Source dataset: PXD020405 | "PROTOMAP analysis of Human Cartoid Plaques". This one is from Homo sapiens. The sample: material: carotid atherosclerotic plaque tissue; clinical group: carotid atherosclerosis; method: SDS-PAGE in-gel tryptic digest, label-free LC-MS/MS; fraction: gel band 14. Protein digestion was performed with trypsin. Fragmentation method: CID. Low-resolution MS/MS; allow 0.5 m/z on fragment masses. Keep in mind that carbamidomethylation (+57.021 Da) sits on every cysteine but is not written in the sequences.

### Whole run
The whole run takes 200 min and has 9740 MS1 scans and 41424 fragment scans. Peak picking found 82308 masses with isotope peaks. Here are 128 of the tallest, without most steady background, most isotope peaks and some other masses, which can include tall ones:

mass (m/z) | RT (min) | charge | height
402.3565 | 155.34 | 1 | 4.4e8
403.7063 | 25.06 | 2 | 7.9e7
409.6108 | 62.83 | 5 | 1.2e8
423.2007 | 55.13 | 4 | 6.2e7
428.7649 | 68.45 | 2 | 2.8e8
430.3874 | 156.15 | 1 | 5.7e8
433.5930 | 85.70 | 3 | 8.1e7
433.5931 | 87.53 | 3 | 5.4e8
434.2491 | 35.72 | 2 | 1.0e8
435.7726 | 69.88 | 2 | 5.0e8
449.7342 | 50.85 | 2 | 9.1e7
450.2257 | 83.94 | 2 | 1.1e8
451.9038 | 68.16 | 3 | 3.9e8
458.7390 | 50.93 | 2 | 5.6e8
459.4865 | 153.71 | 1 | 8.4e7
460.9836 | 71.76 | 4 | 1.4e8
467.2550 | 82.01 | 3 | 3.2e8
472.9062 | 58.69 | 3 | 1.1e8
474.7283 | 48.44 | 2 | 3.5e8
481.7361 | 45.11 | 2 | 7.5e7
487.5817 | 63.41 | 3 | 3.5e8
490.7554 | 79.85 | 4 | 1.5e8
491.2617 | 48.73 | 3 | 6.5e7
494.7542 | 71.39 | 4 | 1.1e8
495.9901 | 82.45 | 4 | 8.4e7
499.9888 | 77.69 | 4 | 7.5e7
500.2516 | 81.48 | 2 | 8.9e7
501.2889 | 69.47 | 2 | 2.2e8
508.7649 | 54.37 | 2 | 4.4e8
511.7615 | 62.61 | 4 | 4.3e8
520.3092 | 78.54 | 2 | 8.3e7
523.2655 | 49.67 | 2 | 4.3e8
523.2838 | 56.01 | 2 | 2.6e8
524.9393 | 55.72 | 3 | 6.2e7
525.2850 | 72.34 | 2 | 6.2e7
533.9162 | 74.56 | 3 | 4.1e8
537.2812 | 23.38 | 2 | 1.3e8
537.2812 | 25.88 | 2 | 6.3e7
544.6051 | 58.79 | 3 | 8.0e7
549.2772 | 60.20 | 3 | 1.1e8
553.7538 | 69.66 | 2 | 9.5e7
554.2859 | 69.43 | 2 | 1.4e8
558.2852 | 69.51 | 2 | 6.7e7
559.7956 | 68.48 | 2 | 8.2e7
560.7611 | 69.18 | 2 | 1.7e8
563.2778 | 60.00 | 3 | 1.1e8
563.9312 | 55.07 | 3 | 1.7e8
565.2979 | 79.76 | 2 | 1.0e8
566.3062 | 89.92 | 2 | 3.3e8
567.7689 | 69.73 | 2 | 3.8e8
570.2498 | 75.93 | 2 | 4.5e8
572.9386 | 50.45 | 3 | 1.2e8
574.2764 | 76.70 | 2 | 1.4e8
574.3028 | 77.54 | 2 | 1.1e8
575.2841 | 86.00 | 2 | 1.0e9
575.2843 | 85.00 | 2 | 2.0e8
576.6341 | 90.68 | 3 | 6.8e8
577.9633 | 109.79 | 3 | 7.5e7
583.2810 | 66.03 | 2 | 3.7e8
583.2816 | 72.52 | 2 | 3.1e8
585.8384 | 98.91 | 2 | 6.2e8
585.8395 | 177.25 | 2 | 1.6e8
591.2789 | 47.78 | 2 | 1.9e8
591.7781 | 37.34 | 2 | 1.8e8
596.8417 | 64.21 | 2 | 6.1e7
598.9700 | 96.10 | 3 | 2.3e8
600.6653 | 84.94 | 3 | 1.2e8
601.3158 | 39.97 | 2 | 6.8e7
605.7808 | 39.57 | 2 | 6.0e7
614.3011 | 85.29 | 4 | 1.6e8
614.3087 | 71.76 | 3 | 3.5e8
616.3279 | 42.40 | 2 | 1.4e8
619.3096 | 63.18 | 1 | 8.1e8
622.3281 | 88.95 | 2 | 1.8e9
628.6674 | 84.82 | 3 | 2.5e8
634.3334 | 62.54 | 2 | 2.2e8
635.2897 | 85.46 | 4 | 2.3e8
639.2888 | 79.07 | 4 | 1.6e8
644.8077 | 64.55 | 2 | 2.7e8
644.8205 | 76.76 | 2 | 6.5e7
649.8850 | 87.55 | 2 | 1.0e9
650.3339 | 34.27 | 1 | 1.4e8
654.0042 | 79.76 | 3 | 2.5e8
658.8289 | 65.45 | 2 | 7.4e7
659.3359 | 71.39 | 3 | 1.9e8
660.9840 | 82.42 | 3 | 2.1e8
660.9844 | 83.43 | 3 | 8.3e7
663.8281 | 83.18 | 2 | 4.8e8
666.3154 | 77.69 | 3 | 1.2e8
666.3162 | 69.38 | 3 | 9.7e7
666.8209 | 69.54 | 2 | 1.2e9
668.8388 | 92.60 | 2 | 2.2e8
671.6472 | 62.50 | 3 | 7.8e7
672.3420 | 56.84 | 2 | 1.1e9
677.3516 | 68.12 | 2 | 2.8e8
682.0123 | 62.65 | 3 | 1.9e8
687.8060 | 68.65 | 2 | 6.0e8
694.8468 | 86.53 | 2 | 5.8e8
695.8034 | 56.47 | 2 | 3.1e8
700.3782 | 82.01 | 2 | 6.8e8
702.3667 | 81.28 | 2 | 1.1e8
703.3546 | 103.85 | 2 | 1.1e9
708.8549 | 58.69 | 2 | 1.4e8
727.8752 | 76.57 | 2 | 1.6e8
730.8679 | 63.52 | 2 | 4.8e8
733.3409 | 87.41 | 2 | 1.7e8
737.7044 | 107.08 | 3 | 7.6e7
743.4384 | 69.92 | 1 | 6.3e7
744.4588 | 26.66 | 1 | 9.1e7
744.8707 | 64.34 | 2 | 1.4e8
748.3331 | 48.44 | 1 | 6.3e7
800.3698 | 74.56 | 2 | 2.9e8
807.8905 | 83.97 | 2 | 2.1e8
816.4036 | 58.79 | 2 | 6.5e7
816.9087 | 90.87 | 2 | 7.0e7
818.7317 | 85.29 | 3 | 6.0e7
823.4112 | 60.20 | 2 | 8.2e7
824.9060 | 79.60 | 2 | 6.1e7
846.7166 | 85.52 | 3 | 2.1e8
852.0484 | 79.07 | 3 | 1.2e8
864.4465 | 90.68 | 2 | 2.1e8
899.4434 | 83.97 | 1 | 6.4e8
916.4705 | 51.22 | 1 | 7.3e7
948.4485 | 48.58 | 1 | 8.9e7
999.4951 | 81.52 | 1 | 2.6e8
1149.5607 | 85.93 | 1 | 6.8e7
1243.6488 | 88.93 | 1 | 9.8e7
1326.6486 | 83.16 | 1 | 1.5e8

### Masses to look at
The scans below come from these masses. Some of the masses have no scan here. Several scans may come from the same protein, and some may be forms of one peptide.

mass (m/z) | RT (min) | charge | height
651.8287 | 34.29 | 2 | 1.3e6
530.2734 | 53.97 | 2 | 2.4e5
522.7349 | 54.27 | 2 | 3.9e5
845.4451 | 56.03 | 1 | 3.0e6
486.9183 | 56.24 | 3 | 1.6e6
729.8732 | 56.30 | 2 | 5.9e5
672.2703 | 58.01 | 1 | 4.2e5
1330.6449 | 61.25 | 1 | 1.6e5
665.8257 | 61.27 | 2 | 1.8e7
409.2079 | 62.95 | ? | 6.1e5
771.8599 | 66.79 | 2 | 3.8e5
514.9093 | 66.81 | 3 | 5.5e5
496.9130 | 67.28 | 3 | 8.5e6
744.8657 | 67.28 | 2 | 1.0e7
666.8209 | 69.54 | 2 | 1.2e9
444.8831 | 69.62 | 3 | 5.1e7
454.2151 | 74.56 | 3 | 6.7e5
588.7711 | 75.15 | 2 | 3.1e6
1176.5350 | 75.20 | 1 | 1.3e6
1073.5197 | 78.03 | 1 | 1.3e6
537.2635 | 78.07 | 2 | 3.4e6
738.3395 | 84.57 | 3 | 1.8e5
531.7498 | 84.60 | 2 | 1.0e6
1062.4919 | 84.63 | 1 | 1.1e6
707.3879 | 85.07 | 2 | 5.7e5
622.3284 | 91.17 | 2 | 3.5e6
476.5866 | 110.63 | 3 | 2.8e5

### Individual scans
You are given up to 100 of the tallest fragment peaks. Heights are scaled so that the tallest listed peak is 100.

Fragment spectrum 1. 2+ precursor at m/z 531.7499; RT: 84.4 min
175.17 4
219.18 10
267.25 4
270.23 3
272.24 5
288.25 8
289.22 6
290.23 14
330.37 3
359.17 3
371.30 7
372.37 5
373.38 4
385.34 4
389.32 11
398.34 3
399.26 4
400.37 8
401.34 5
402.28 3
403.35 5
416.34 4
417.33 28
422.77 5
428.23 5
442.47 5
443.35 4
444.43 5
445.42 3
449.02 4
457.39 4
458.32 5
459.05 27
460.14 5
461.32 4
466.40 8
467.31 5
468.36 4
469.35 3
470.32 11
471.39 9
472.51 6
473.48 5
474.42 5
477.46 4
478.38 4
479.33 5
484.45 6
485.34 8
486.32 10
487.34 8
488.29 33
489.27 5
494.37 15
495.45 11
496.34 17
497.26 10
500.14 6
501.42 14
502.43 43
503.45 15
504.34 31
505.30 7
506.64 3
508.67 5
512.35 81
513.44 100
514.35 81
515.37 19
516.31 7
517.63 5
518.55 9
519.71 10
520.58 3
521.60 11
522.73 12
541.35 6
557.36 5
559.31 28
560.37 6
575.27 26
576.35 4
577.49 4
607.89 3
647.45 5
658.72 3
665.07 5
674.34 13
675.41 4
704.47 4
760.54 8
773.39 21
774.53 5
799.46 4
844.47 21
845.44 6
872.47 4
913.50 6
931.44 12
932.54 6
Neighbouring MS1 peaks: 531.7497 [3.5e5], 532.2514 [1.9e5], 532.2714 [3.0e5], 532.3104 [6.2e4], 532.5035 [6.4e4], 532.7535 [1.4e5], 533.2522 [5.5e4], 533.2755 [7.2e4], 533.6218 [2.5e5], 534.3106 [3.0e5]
Ion assignments: 219.18 y2 +SL; 290.23 y3 +A; 389.32 y4 +V; 504.34 y5 +D; 575.27 y6 +A; 704.47 y7 +E; 288.25 b3 +ATD; 359.17 b4 +A; 488.29 b5 +E; 559.31 b6 +A; 674.34 b7 +D; 773.39 b8 +V; 844.47 b9 +A; 931.44 b10 +S; 272.24 y3-H2O; 371.30 y4-H2O; 486.32 y5-H2O; 557.36 y6-H2O; 872.47 y9-H2O; 270.23 b3-H2O; 470.32 b5-H2O; 541.35 b6-H2O; 913.50 b10-H2O; 522.73 prec-H2O^2; 489.27 b5 13C; 505.30 y5 13C; 560.37 b6 13C; 576.35 y6 13C; 675.41 b7 13C; 774.53 b8 13C; 845.44 b9 13C; 932.54 b10 13C
Call: ATDAEADVASL
Match confidence: 0.99
Source protein: Isoform 2 of Tropomyosin beta chain (TPM2, P07951-2) (or a close relative)

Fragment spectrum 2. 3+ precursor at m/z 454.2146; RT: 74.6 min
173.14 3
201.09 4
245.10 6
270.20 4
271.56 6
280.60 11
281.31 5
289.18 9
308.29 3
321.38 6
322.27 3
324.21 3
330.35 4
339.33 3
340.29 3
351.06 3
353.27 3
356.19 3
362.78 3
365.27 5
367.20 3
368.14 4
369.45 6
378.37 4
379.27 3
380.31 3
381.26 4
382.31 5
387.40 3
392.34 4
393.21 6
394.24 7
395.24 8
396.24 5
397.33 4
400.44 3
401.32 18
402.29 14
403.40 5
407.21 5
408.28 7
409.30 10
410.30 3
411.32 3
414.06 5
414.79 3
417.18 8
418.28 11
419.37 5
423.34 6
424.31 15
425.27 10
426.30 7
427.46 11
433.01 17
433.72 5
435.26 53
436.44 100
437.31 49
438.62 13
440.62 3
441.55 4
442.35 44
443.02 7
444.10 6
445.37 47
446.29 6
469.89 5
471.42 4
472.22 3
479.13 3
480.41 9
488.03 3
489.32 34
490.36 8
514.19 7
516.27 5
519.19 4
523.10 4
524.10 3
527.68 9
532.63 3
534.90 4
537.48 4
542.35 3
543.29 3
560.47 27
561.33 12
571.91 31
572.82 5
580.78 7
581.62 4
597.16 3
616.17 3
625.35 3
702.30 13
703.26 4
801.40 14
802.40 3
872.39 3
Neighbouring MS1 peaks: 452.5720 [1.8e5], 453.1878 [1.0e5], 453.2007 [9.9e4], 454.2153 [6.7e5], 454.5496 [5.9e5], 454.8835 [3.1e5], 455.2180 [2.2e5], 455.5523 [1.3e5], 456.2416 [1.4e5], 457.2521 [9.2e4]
Ion assignments: 289.18 y2 +NR; 402.29 y3 +L; 489.32 y4 +S; 560.47 y5 +A; 201.09 b2 +[Formyl]-AT; 516.27 b5 +DAE; 702.30 b7 +AD; 801.40 b8 +V; 401.32 b8^2; 872.39 b9 +A; 436.44 b9^2; 480.41 b10^2 +S; 542.35 y5-H2O; 571.91 y11-H2O^2; 527.68 b11-H2O^2; 173.14 a2; 403.40 y3 13C; 490.36 y4 13C; 561.33 y5 13C; 703.26 b7 13C; 802.40 b8 13C
Call: [Formyl]-ATDAEADVASLNR
Match confidence: 0.65
Also possible: AT[Formyl]DAEADVASLNR, probability 0.10
The peaks do not settle the modification site.
Source protein: Isoform 2 of Tropomyosin beta chain (TPM2, P07951-2) (or a close relative), if the peptide is right

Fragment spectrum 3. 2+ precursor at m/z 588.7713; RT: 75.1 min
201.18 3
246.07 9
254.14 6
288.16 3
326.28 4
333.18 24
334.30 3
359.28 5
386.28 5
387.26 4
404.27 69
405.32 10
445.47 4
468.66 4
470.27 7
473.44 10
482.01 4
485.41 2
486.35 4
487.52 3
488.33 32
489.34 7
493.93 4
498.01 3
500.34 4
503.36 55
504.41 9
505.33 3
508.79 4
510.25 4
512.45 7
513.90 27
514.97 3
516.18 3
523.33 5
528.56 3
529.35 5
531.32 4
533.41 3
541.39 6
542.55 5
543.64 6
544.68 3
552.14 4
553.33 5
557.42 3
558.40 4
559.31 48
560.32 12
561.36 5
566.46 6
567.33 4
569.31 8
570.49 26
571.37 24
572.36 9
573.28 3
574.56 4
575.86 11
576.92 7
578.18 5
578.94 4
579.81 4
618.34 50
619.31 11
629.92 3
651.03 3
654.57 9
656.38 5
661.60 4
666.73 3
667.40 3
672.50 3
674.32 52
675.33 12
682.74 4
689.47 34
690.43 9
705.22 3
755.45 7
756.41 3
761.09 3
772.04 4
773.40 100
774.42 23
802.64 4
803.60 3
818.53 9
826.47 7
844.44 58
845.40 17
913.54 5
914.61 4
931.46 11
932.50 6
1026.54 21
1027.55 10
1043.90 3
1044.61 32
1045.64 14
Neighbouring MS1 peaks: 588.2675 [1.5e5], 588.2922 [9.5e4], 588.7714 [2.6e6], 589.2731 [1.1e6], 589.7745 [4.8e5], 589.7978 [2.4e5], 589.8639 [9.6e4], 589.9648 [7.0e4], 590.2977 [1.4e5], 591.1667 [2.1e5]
Compared with scan 1, the neutral mass is about 114.04 Da heavier. Recurring here: that scan's b3, b4, b5, b6, b7, b8, b9 and b10. Moved by the same mass: scan 1's y2 to 333.18 (y3 here), y3 to 404.27 (y4 here), y4 to 503.36 (y5 here), y5 to 618.34 (y6 here), y6 to 689.47 (y7 here).
Ion assignments: 246.07 y2 +LN; 333.18 y3 +S; 404.27 y4 +A; 503.36 y5 +V; 618.34 y6 +D; 689.47 y7 +A; 818.53 y8 +E; 288.16 b3 +ATD; 359.28 b4 +A; 488.33 b5 +E; 559.31 b6 +A; 674.32 b7 +D; 773.40 b8 +V; 844.44 b9 +A; 931.46 b10 +S; 1044.61 b11 +L; 386.28 y4-H2O; 486.35 y5-NH3; 470.27 b5-H2O; 541.39 b6-H2O; 656.38 b7-H2O; 755.45 b8-H2O; 826.47 b9-H2O; 913.54 b10-H2O; 1026.54 b11-H2O; 531.32 a6; 405.32 y4 13C; 489.34 b5 13C; 504.41 y5 13C; 560.32 b6 13C; 619.31 y6 13C; 675.33 b7 13C; 690.43 y7 13C; 756.41 b8-H2O 13C; 774.42 b8 13C; 845.40 b9 13C; 932.50 b10 13C; 1027.55 b11-H2O 13C; 1045.64 b11 13C
Call: ATDAEADVASLN
Match confidence: 0.99
Source protein: Isoform 2 of Tropomyosin beta chain (TPM2, P07951-2) (or a close relative)

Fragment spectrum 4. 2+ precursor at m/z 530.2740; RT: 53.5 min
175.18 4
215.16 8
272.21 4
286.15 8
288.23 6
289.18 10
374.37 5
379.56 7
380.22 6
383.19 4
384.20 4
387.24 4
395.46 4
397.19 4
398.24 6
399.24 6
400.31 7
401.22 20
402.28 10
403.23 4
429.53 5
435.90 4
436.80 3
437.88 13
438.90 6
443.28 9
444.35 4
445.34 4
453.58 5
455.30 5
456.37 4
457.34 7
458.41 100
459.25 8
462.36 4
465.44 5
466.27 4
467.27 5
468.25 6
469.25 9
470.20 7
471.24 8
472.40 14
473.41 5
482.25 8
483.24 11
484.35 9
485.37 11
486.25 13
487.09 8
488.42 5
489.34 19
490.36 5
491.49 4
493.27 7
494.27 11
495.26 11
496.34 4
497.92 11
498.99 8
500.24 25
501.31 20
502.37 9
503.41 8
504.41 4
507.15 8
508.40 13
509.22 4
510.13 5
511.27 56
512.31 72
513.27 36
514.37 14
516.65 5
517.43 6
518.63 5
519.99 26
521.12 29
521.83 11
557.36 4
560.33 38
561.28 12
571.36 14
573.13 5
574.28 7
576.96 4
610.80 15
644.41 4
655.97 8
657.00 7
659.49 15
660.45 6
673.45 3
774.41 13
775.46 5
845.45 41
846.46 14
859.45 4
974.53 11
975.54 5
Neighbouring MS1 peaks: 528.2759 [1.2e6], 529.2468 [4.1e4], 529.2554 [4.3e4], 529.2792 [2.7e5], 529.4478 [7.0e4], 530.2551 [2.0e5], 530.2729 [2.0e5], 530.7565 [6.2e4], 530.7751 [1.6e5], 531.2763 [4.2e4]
Ion assignments: 175.18 y1 +R; 289.18 y2 +N; 402.28 y3 +L; 489.34 y4 +S; 560.33 y5 +A; 659.49 y6 +V; 774.41 y7 +D; 845.45 y8 +A; 215.16 b2 +AE[Methyl]; 286.15 b3 +A; 401.22 b4 +D; 500.24 b5 +V; 571.36 b6 +A; 383.19 b4-H2O; 482.25 b5-H2O; 490.36 y4 13C; 561.28 y5 13C; 660.45 y6 13C; 775.46 y7 13C; 846.46 y8 13C
Call: AE[Methyl]ADVASLNR
Match confidence: 0.85
Source protein: Isoform 2 of Tropomyosin beta chain (TPM2, P07951-2) (or a close relative)

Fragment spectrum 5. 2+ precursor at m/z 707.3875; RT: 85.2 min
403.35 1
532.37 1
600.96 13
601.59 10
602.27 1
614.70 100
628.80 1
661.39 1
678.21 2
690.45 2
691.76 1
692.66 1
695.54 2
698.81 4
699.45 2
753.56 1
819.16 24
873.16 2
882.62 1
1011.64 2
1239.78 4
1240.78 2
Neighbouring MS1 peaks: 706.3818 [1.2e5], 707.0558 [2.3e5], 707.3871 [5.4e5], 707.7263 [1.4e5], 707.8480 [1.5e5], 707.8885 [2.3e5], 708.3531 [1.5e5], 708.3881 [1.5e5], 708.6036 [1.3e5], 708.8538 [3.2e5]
Ion assignments: 403.35 y3 +LDR; 532.37 y4 +E; 753.56 b6; 882.62 b7 +E; 1011.64 b8 +E
Call: RIQLVE[Methyl]EELDR
Match confidence: 0.25
Also possible: R[Methyl]IQLVEEELDR, probability 0.10
The peaks do not settle the modification site.
Source protein: Isoform 2 of Tropomyosin beta chain (TPM2, P07951-2) (or a close relative), if the peptide is right

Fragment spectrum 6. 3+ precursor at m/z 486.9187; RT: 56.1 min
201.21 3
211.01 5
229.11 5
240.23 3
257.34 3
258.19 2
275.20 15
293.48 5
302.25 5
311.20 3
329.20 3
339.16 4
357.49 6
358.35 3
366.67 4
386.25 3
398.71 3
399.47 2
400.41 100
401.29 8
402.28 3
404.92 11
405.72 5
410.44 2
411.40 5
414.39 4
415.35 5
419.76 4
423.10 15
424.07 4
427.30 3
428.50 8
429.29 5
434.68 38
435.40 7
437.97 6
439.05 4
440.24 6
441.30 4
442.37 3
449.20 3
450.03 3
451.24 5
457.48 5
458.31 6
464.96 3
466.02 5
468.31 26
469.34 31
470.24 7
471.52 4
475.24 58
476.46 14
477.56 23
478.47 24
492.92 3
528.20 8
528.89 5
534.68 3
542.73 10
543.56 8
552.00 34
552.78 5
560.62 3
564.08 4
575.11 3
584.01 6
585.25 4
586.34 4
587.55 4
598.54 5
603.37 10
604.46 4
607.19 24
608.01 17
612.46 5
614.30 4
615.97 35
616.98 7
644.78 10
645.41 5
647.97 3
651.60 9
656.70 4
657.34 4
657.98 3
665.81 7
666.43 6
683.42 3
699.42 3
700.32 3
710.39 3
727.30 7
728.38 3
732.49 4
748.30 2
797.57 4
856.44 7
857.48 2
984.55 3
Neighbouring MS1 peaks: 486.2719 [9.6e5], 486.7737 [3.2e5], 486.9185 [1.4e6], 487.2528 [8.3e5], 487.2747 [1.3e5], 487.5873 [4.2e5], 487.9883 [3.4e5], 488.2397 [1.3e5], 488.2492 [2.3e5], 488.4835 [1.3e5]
Ion assignments: 275.20 y2 +KK; 475.24 y4 +AE; 603.37 y5 +Q; 423.10 y7^2 +LE; 552.00 y9^2 +EK; 615.97 y10^2 +Q; 651.60 y11^2 +A; 434.68 y11^3; 229.11 b2 +[Formyl]-EA; 614.30 b5 +QEK; 727.30 b6 +L; 856.44 b7 +E; 984.55 b8 +Q; 478.47 y8-H2O^2; 542.73 y9-H2O^2; 468.31 b4-H2O; 607.19 y10-H2O^2 or y10-NH3^2; 604.46 y5 13C; 728.38 b6 13C; 857.48 b7 13C
Call: [Formyl]-EAQEKLEQAEKK
Match confidence: 0.75
Source protein: Isoform 2 of Tropomyosin beta chain (TPM2, P07951-2) (or a close relative), if the peptide is right

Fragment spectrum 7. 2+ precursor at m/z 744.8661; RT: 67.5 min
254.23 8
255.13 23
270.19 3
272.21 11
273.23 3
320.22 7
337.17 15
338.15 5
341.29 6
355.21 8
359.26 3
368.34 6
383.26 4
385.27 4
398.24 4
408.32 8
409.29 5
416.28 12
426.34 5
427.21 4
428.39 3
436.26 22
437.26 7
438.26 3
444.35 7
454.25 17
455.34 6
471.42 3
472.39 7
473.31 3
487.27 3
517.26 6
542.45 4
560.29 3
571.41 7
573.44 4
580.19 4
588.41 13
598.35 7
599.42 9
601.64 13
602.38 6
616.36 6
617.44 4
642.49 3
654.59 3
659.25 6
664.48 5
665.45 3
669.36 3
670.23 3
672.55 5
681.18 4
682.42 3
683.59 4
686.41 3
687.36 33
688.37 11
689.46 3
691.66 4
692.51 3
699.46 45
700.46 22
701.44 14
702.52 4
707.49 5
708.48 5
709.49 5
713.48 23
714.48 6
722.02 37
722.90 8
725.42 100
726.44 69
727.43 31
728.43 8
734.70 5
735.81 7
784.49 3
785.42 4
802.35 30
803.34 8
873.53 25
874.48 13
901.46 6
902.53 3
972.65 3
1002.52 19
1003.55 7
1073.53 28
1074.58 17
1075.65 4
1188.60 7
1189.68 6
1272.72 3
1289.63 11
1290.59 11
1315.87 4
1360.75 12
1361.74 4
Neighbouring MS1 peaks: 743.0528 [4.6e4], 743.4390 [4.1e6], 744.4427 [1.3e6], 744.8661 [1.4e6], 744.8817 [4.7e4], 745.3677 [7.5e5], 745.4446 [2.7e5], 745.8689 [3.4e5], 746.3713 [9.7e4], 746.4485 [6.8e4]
Ion assignments: 517.26 y4; 588.41 y5 +A; 873.53 y8 +ADV; 1002.52 y9 +E; 1073.53 y10 +A; 1188.60 y11 +D; 1289.63 y12 +T; 1360.75 y13 +A; 416.28 b4; 487.27 b5 +A; 616.36 b6 +E; 901.46 b9 +ADV; 272.21 y2-NH3; 385.27 y3-NH3; 571.41 y5-NH3; 398.24 b4-H2O; 598.35 b6-H2O; 599.42 b6-NH3; 687.36 b7 or y6; 802.35 y7 or b8; 874.48 y8 13C; 902.53 b9 13C; 1003.55 y9 13C; 1074.58 y10 13C; 1189.68 y11 13C; 1290.59 y12 13C; 1361.74 y13 13C
Call: KATDAEADVAS[Formyl]LNR
Match confidence: 0.90
Source protein: Isoform 2 of Tropomyosin beta chain (TPM2, P07951-2) (or a close relative)

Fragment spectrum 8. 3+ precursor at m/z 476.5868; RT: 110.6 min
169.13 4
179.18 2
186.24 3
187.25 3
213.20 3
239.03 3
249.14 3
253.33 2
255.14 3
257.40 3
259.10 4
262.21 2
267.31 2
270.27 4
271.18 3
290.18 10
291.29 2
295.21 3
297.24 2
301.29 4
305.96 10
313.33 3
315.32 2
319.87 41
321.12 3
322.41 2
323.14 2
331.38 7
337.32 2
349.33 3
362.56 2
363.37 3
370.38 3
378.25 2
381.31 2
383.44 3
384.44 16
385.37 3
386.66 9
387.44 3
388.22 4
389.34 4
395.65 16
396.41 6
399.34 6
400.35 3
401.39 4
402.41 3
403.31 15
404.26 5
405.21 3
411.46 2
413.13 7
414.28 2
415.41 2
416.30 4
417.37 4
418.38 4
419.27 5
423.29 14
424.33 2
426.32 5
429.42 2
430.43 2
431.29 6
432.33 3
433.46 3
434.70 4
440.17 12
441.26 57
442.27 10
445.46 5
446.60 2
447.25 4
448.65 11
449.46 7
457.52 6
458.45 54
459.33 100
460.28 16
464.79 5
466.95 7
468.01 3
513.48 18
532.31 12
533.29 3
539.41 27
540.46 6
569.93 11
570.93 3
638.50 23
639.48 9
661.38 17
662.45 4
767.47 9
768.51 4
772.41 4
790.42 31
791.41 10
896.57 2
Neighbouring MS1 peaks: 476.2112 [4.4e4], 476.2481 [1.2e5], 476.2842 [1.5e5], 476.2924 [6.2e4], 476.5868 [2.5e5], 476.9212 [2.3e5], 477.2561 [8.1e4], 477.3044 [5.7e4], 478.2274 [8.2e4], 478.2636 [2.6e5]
Ion assignments: 290.18 y2 +DR; 403.31 y3 +L; 532.31 y4 +E; 661.38 y5 +E; 790.42 y6 +E; 395.65 y6^2; 426.32 b3 +[Formyl]-RIQ; 539.41 b4 +L; 638.50 b5 +V; 319.87 b5^2; 767.47 b6 +E; 384.44 b6^2; 896.57 b7 +E; 448.65 b7^2; 513.48 b8^2 +E; 569.93 b9^2 +L; 404.26 y3 13C; 533.29 y4 13C; 540.46 b4 13C; 639.48 b5 13C; 662.45 y5 13C; 768.51 b6 13C; 791.41 y6 13C
Call: [Formyl]-RIQLVEEELDR
Match confidence: 0.60
Source protein: Isoform 2 of Tropomyosin beta chain (TPM2, P07951-2) (or a close relative), if the peptide is right

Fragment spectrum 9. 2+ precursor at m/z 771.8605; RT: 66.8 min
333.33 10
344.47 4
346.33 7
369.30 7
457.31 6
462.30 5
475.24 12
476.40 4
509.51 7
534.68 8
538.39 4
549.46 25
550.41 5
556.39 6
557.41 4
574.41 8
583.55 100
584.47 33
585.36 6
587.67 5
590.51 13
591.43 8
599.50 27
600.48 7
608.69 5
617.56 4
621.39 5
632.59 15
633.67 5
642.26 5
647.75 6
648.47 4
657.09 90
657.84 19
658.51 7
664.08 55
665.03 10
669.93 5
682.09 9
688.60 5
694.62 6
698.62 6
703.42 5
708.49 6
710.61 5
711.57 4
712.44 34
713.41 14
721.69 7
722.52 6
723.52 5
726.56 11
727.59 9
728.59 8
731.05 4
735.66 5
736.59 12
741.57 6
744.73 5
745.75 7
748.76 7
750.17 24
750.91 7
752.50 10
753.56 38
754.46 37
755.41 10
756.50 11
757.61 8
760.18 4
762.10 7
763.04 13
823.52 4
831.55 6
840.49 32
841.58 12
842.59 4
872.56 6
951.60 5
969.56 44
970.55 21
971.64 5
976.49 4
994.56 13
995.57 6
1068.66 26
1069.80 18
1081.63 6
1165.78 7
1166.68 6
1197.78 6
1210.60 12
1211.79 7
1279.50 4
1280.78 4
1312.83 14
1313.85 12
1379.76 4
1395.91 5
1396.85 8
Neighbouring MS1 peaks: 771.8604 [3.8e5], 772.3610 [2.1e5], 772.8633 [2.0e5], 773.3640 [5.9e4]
Ion assignments: 333.33 y3 +SVK; 462.30 y4 +E; 549.46 y5 +S; 712.44 y6 +Y; 840.49 y7 +K; 969.56 y8 +E; 1068.66 y9 +V; 1197.78 y10 +E; 599.50 y10^2; 1312.83 y11 +D; 657.09 y11^2; 346.33 b3 +TED; 475.24 b4 +E; 574.41 b5 +V; 703.42 b6 +E; 831.55 b7 +K; 994.56 b8 +Y; 1081.63 b9 +S; 1210.60 b10 +E; 823.52 y7-NH3; 951.60 y8-H2O; 590.51 y10-H2O^2; 457.31 b4-H2O; 556.39 b5-H2O; 976.49 b8-H2O; 1379.76 b12-NH3; 763.04 prec-H2O^2; 476.40 b4 13C; 550.41 y5 13C; 713.41 y6 13C; 841.58 y7 13C; 970.55 y8 13C; 995.57 b8 13C; 1069.80 y9 13C; 1211.79 b10 13C; 1313.85 y11 13C
Call: TEDEVEKYSESVK
Match confidence: 0.99
Source protein: Isoform 2 of Tropomyosin beta chain (TPM2, P07951-2) (or a close relative)

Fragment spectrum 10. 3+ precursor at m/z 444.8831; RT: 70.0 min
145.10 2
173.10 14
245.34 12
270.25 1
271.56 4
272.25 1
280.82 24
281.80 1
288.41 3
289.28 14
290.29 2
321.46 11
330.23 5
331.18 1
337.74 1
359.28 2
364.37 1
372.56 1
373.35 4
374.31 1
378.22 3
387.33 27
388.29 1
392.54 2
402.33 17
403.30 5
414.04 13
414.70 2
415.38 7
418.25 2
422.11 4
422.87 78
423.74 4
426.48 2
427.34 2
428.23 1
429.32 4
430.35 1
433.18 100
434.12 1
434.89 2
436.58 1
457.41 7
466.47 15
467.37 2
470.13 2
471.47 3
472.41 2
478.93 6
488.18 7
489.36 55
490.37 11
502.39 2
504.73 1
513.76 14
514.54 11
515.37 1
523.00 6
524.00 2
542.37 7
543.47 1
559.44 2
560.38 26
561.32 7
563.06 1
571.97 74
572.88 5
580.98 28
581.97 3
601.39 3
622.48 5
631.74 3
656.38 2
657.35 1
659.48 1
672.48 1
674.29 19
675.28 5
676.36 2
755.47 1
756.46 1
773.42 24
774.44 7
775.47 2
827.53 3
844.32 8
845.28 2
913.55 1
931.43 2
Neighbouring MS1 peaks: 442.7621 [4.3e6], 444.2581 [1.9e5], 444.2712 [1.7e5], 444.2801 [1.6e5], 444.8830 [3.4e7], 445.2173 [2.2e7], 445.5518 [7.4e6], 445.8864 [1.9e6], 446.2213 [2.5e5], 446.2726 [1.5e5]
Relative to scan 3, the neutral mass is about 156.10 Da heavier. The peaks in common include that scan's b4, b5, b7, b8, b9 and b10. Shifted by that mass: scan 3's y2 to 402.33 (y3 here), y3 to 489.36 (y4 here), y4 to 560.38 (y5 here).
Ion assignments: 289.28 y2 +NR; 402.33 y3 +L; 489.36 y4 +S; 245.34 y4^2; 560.38 y5 +A; 330.23 y6^2 +V; 580.98 y11^2; 173.10 b2 +AT; 359.28 b4 +DA; 488.18 b5 +E; 674.29 b7 +AD; 773.42 b8 +V; 387.33 b8^2; 844.32 b9 +A; 422.87 b9^2; 931.43 b10 +S; 466.47 b10^2; 523.00 b11^2 +L; 542.37 y5-H2O; 321.46 y6-H2O^2; 827.53 y8-H2O; 571.97 y11-H2O^2; 513.76 b11-H2O^2; 403.30 y3 13C; 490.37 y4 13C; 543.47 y5-H2O 13C; 561.32 y5 13C; 675.28 b7 13C; 845.28 b9 13C
Call: ATDAEADVASLNR
Match confidence: 0.99
Source protein: Isoform 2 of Tropomyosin beta chain (TPM2, P07951-2) (or a close relative)

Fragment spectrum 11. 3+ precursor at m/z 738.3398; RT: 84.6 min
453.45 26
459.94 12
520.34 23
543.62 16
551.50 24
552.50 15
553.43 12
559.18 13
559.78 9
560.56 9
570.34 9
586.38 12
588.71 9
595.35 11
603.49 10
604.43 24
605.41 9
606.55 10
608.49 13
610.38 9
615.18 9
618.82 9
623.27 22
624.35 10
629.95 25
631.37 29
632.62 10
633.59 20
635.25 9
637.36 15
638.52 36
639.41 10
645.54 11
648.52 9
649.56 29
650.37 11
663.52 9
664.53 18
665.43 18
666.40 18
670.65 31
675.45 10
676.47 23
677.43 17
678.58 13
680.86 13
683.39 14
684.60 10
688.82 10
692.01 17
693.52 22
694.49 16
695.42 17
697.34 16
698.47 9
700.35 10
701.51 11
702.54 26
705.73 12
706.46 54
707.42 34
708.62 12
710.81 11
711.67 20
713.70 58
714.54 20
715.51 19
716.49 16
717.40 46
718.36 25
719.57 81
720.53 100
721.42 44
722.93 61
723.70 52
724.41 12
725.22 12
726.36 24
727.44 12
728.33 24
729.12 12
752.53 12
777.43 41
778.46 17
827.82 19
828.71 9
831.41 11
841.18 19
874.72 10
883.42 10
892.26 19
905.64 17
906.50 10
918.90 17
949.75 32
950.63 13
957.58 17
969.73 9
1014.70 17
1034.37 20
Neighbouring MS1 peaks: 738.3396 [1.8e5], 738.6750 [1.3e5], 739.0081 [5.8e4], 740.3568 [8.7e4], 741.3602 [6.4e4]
Ion assignments: 831.41 y7; 663.52 y11^2; 719.57 y18^3; 631.37 b6; 692.01 b12^2
Call: GTEDEVEKYS[Formyl]ESVKEAQEK
Match confidence: 0.25
Also possible: [Formyl]-GTEDEVEKYSESVKEAQEK, probability 0.20; GTEDEVEK[Formyl]YSESVKEAQEK, probability 0.10; GT[Formyl]EDEVEKYSESVKEAQEK, probability 0.10
The peaks do not settle the modification site.
Source protein: Isoform 2 of Tropomyosin beta chain (TPM2, P07951-2) (or a close relative), if the peptide is right

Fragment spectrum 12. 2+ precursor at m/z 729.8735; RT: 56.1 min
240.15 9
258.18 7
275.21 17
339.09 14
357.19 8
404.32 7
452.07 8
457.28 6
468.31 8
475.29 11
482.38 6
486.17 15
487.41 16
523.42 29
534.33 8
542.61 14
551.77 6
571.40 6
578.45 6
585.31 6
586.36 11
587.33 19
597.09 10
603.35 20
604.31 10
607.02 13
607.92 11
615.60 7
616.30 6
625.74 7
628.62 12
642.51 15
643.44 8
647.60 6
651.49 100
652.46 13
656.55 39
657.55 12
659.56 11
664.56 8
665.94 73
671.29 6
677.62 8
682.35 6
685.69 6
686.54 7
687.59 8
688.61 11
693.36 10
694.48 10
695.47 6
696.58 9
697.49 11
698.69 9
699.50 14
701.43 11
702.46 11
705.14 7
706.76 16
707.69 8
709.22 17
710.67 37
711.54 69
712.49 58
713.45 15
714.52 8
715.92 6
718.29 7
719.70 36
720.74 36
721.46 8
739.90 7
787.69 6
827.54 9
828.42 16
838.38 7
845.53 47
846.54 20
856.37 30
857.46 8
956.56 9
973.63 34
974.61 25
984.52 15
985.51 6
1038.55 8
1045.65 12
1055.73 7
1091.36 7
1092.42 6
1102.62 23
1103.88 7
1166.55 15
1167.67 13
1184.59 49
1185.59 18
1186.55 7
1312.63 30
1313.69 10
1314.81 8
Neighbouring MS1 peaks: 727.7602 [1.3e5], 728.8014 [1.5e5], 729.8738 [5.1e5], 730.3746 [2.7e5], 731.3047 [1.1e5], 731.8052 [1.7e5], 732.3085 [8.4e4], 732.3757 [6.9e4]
Ion assignments: 275.21 y2 +KK; 404.32 y3 +E; 475.29 y4 +A; 603.35 y5 +Q; 845.53 y7 +LE; 973.63 y8 +K; 487.41 y8^2; 1102.62 y9 +E; 651.49 y11^2 +AQ; 357.19 b3 +[Formyl]-EAQ; 486.17 b4 +E; 856.37 b7 +KLE; 984.52 b8 +Q; 1184.59 b10 +AE; 1312.63 b11 +K; 258.18 y2-NH3; 457.28 y4-H2O; 585.31 y5-H2O; 956.56 y8-NH3; 339.09 b3-H2O; 838.38 b7-H2O; 1038.55 b9-NH3; 1166.55 b10-H2O; 586.36 y5-NH3 or a5; 828.42 y7-NH3 or a7; 720.74 prec-H2O^2; 604.31 y5 13C; 846.54 y7 13C; 857.46 b7 13C; 974.61 y8 13C; 985.51 b8 13C; 1167.67 b10-H2O 13C; 1185.59 b10 13C; 1313.69 b11 13C
Call: [Formyl]-EAQEKLEQAEKK
Match confidence: 0.85
Source protein: Isoform 2 of Tropomyosin beta chain (TPM2, P07951-2) (or a close relative)

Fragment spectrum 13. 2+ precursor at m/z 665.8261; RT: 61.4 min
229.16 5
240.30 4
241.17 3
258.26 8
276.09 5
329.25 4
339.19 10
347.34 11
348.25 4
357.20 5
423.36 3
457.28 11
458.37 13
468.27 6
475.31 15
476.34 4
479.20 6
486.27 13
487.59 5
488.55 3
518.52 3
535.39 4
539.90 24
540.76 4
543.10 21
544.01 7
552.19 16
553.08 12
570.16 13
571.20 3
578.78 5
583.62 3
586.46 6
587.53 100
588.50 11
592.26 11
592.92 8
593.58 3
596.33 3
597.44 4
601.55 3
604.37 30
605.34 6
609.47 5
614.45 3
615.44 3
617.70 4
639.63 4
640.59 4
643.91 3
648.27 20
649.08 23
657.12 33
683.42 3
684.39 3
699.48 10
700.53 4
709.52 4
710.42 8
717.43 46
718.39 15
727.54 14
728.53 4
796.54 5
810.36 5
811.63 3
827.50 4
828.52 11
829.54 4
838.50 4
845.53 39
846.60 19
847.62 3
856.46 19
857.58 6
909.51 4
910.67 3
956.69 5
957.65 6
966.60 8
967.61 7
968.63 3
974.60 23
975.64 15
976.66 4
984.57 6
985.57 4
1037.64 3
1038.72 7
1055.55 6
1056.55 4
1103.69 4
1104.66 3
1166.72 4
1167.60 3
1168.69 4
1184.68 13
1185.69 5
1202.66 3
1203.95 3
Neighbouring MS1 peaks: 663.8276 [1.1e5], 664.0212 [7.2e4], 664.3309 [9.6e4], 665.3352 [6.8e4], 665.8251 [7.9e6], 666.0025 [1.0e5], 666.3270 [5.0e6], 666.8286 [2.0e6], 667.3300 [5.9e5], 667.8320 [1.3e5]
Against scan 12, the neutral mass is about 128.09 Da lighter. The peaks in common include scan 12's b3, b4, b7, b8 and b10. Moved by the same mass: scan 12's y4 to 347.34 (y3 here), y5 to 475.31 (y4 here), y7 to 717.43 (y6 here), y8 to 845.53 (y7 here), y9 to 974.60 (y8 here).
Ion assignments: 347.34 y3 +AEK; 475.31 y4 +Q; 604.37 y5 +E; 717.43 y6 +L; 845.53 y7 +K; 974.60 y8 +E; 552.19 y9^2 +Q; 587.53 y10^2 +A; 229.16 b2 +[Formyl]-EA; 357.20 b3 +Q; 486.27 b4 +E; 614.45 b5 +K; 727.54 b6 +L; 856.46 b7 +E; 984.57 b8 +Q; 1055.55 b9 +A; 1184.68 b10 +E; 258.26 y2-H2O; 457.28 y4-H2O; 827.50 y7-H2O; 543.10 y9-H2O^2; 339.19 b3-H2O; 468.27 b4-H2O; 596.33 b5-H2O; 709.52 b6-H2O; 710.42 b6-NH3; 838.50 b7-H2O; 966.60 b8-H2O; 1037.64 b9-H2O; 458.37 y4-NH3 or a4; 699.48 y6-H2O or a6; 828.52 y7-NH3 or a7; 657.12 prec-H2O^2; 476.34 y4 13C; 605.34 y5 13C; 718.39 y6 13C; 728.53 b6 13C; 846.60 y7 13C; 857.58 b7 13C; 967.61 b8-H2O 13C; 975.64 y8 13C; 985.57 b8 13C; 1056.55 b9 13C; 1185.69 b10 13C
Call: [Formyl]-EAQEKLEQAEK
Match confidence: 0.90
Source protein: Isoform 2 of Tropomyosin beta chain (TPM2, P07951-2) (or a close relative)

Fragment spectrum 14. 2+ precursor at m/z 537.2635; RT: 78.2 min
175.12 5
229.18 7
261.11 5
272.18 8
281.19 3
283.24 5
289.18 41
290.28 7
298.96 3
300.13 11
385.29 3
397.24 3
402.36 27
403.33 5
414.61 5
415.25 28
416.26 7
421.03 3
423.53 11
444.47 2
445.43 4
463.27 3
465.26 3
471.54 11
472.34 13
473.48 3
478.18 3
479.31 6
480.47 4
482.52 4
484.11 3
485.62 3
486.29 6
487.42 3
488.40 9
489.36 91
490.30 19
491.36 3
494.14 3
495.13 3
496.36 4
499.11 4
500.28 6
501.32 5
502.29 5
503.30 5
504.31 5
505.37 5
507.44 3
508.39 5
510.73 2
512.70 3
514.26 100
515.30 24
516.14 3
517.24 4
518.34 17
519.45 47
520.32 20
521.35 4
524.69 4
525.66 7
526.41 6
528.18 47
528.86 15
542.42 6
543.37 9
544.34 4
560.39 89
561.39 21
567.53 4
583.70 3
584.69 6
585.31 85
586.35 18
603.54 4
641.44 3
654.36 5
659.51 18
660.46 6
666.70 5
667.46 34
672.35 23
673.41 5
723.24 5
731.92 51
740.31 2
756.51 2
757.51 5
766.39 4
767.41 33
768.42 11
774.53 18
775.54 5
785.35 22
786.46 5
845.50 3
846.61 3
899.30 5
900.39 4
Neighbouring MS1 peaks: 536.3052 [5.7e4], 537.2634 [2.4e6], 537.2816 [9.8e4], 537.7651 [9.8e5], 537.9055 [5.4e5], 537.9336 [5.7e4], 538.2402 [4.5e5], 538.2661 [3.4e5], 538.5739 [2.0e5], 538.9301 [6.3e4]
Compared with scan 4, the neutral mass is about 13.98 Da heavier. Shared peaks include that scan's y1, y2, y3, y4, y5, y6, y7 and y8. Shifted by that mass: scan 4's b2 to 229.18, b3 to 300.13, b4 to 415.25, b5 to 514.26, b6 to 585.31.
Ion assignments: 175.12 y1 +R; 289.18 y2 +N; 402.36 y3 +L; 489.36 y4 +S; 560.39 y5 +A; 659.51 y6 +V; 774.53 y7 +D; 845.50 y8 +A; 423.53 y8^2; 229.18 b2 +[Formyl]-AE; 300.13 b3 +A; 415.25 b4 +D; 514.26 b5 +V; 585.31 b6 +A; 672.35 b7 +S; 785.35 b8 +L; 385.29 y3-NH3; 472.34 y4-NH3; 542.42 y5-H2O; 543.37 y5-NH3; 641.44 y6-H2O; 756.51 y7-H2O; 397.24 b4-H2O; 496.36 b5-H2O; 654.36 b7-H2O; 767.41 b8-H2O; 272.18 a3 or y2-NH3; 528.18 prec-H2O^2; 403.33 y3 13C; 416.26 b4 13C; 473.48 y4-NH3 13C; 490.30 y4 13C; 515.30 b5 13C; 544.34 y5-NH3 13C; 561.39 y5 13C; 586.35 b6 13C; 660.46 y6 13C; 673.41 b7 13C; 768.42 b8-H2O 13C; 775.54 y7 13C; 786.46 b8 13C
Call: [Formyl]-AEADVASLNR
Match confidence: 0.90
Source protein: Isoform 2 of Tropomyosin beta chain (TPM2, P07951-2) (or a close relative)

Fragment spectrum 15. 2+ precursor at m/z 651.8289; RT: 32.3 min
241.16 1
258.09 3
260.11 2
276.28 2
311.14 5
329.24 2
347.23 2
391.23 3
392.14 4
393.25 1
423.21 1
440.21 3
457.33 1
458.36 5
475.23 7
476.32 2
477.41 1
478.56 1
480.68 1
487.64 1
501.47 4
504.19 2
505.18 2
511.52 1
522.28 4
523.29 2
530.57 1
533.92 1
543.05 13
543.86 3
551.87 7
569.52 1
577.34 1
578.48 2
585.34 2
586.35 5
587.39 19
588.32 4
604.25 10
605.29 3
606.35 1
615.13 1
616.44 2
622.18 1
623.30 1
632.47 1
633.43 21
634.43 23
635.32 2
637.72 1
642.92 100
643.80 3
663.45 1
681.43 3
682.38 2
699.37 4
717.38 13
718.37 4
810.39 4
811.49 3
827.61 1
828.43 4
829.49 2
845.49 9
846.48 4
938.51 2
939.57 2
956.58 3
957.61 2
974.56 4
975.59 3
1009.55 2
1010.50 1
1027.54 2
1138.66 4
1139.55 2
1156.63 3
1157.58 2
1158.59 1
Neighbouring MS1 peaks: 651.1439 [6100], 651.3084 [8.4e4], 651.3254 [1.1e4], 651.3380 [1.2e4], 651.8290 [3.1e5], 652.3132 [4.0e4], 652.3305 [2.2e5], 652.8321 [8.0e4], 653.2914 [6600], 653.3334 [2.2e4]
Compared with scan 13, this peptide measures about 27.99 Da lighter. Shared peaks include that scan's y3, y4, y5, y6, y7, y8, y9^2 and y10^2.
Ion assignments: 347.23 y3 +AEK; 475.23 y4 +Q; 604.25 y5 +E; 717.38 y6 +L; 845.49 y7 +K; 974.56 y8 +E; 551.87 y9^2 +Q; 587.39 y10^2 +A; 258.09 y2-H2O; 543.05 y9-H2O^2; 311.14 b3-H2O; 440.21 b4-H2O; 681.43 b6-H2O; 810.39 b7-H2O; 938.51 b8-H2O; 1138.66 b10-H2O; 642.92 prec-H2O^2; 476.32 y4 13C; 605.29 y5 13C; 718.37 y6 13C; 846.48 y7 13C
Call: EAQEKLEQAEK
Match confidence: 0.99
Source protein: Isoform 2 of Tropomyosin beta chain (TPM2, P07951-2) (or a close relative)

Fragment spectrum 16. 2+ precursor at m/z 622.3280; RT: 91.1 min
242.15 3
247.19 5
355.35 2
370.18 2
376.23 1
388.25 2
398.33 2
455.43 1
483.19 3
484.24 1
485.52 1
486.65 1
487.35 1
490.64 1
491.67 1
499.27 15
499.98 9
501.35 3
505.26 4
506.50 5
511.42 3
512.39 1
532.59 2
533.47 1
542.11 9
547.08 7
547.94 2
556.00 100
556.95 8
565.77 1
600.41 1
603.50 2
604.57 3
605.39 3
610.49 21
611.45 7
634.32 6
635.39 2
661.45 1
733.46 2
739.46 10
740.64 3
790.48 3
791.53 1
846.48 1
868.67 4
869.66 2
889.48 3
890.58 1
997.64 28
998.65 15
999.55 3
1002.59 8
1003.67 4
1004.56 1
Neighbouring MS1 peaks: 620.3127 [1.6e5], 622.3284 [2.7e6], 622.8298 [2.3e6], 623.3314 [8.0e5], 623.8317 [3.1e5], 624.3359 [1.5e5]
Ion assignments: 247.19 y2 +LD; 505.26 y4 +EE; 634.32 y5 +E; 733.46 y6 +V; 511.42 b4; 610.49 b5 +V; 739.46 b6 +E; 868.67 b7 +E; 997.64 b8 +E; 499.27 b8^2; 556.00 b9^2 +L; 242.15 a2; 611.45 b5 13C; 635.39 y5 13C; 740.64 b6 13C; 869.66 b7 13C; 998.65 b8 13C
Call: RIQLVEEELD
Match confidence: 0.99
Source protein: Isoform 2 of Tropomyosin beta chain (TPM2, P07951-2) (or a close relative)

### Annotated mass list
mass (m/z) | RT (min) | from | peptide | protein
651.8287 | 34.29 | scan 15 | EAQEKLEQAEK | TPM2 (or a close relative)
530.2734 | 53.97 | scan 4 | AE[Methyl]ADVASLNR | TPM2 (or a close relative)
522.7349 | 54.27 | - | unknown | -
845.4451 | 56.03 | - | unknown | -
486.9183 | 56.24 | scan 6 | [Formyl]-EAQEKLEQAEKK (uncertain) | TPM2 (or a close relative), if the peptide is right
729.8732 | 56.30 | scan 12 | [Formyl]-EAQEKLEQAEKK | TPM2 (or a close relative)
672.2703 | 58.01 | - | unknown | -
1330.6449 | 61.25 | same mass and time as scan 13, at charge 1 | [Formyl]-EAQEKLEQAEK | TPM2 (or a close relative)
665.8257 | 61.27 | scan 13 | [Formyl]-EAQEKLEQAEK | TPM2 (or a close relative)
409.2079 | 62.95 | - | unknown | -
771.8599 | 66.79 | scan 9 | TEDEVEKYSESVK | TPM2 (or a close relative)
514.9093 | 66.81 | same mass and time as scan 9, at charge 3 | TEDEVEKYSESVK | TPM2 (or a close relative)
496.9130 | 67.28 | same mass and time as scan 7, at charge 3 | KATDAEADVAS[Formyl]LNR | TPM2 (or a close relative)
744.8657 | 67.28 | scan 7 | KATDAEADVAS[Formyl]LNR | TPM2 (or a close relative)
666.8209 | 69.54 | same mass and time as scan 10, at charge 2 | ATDAEADVASLNR | TPM2 (or a close relative)
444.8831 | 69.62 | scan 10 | ATDAEADVASLNR | TPM2 (or a close relative)
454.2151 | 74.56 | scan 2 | [Formyl]-ATDAEADVASLNR (uncertain) | TPM2 (or a close relative), if the peptide is right
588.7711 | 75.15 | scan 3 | ATDAEADVASLN | TPM2 (or a close relative)
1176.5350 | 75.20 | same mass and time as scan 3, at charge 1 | ATDAEADVASLN | TPM2 (or a close relative)
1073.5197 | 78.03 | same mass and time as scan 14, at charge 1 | [Formyl]-AEADVASLNR | TPM2 (or a close relative)
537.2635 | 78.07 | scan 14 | [Formyl]-AEADVASLNR | TPM2 (or a close relative)
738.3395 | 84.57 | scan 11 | GTEDEVEKYS[Formyl]ESVKEAQEK (only a guess) | TPM2 (or a close relative), if the peptide is right
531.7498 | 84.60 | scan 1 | ATDAEADVASL | TPM2 (or a close relative)
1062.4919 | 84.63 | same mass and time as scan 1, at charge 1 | ATDAEADVASL | TPM2 (or a close relative)
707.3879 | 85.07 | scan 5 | RIQLVE[Methyl]EELDR (only a guess) | TPM2 (or a close relative), if the peptide is right
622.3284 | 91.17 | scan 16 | RIQLVEEELD | TPM2 (or a close relative)
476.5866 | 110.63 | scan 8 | [Formyl]-RIQLVEEELDR (uncertain) | TPM2 (or a close relative), if the peptide is right

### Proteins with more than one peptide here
- Scans 1, 3, 4, 7, 9, 10, 12, 13, 14, 15 and 16: 9 peptides of Isoform 2 of Tropomyosin beta chain (TPM2, P07951-2). These scans cover residues 53-100 of its 284 residues. Each could also come from a close relative. Scans 2, 5, 6, 8 and 11 may belong here too.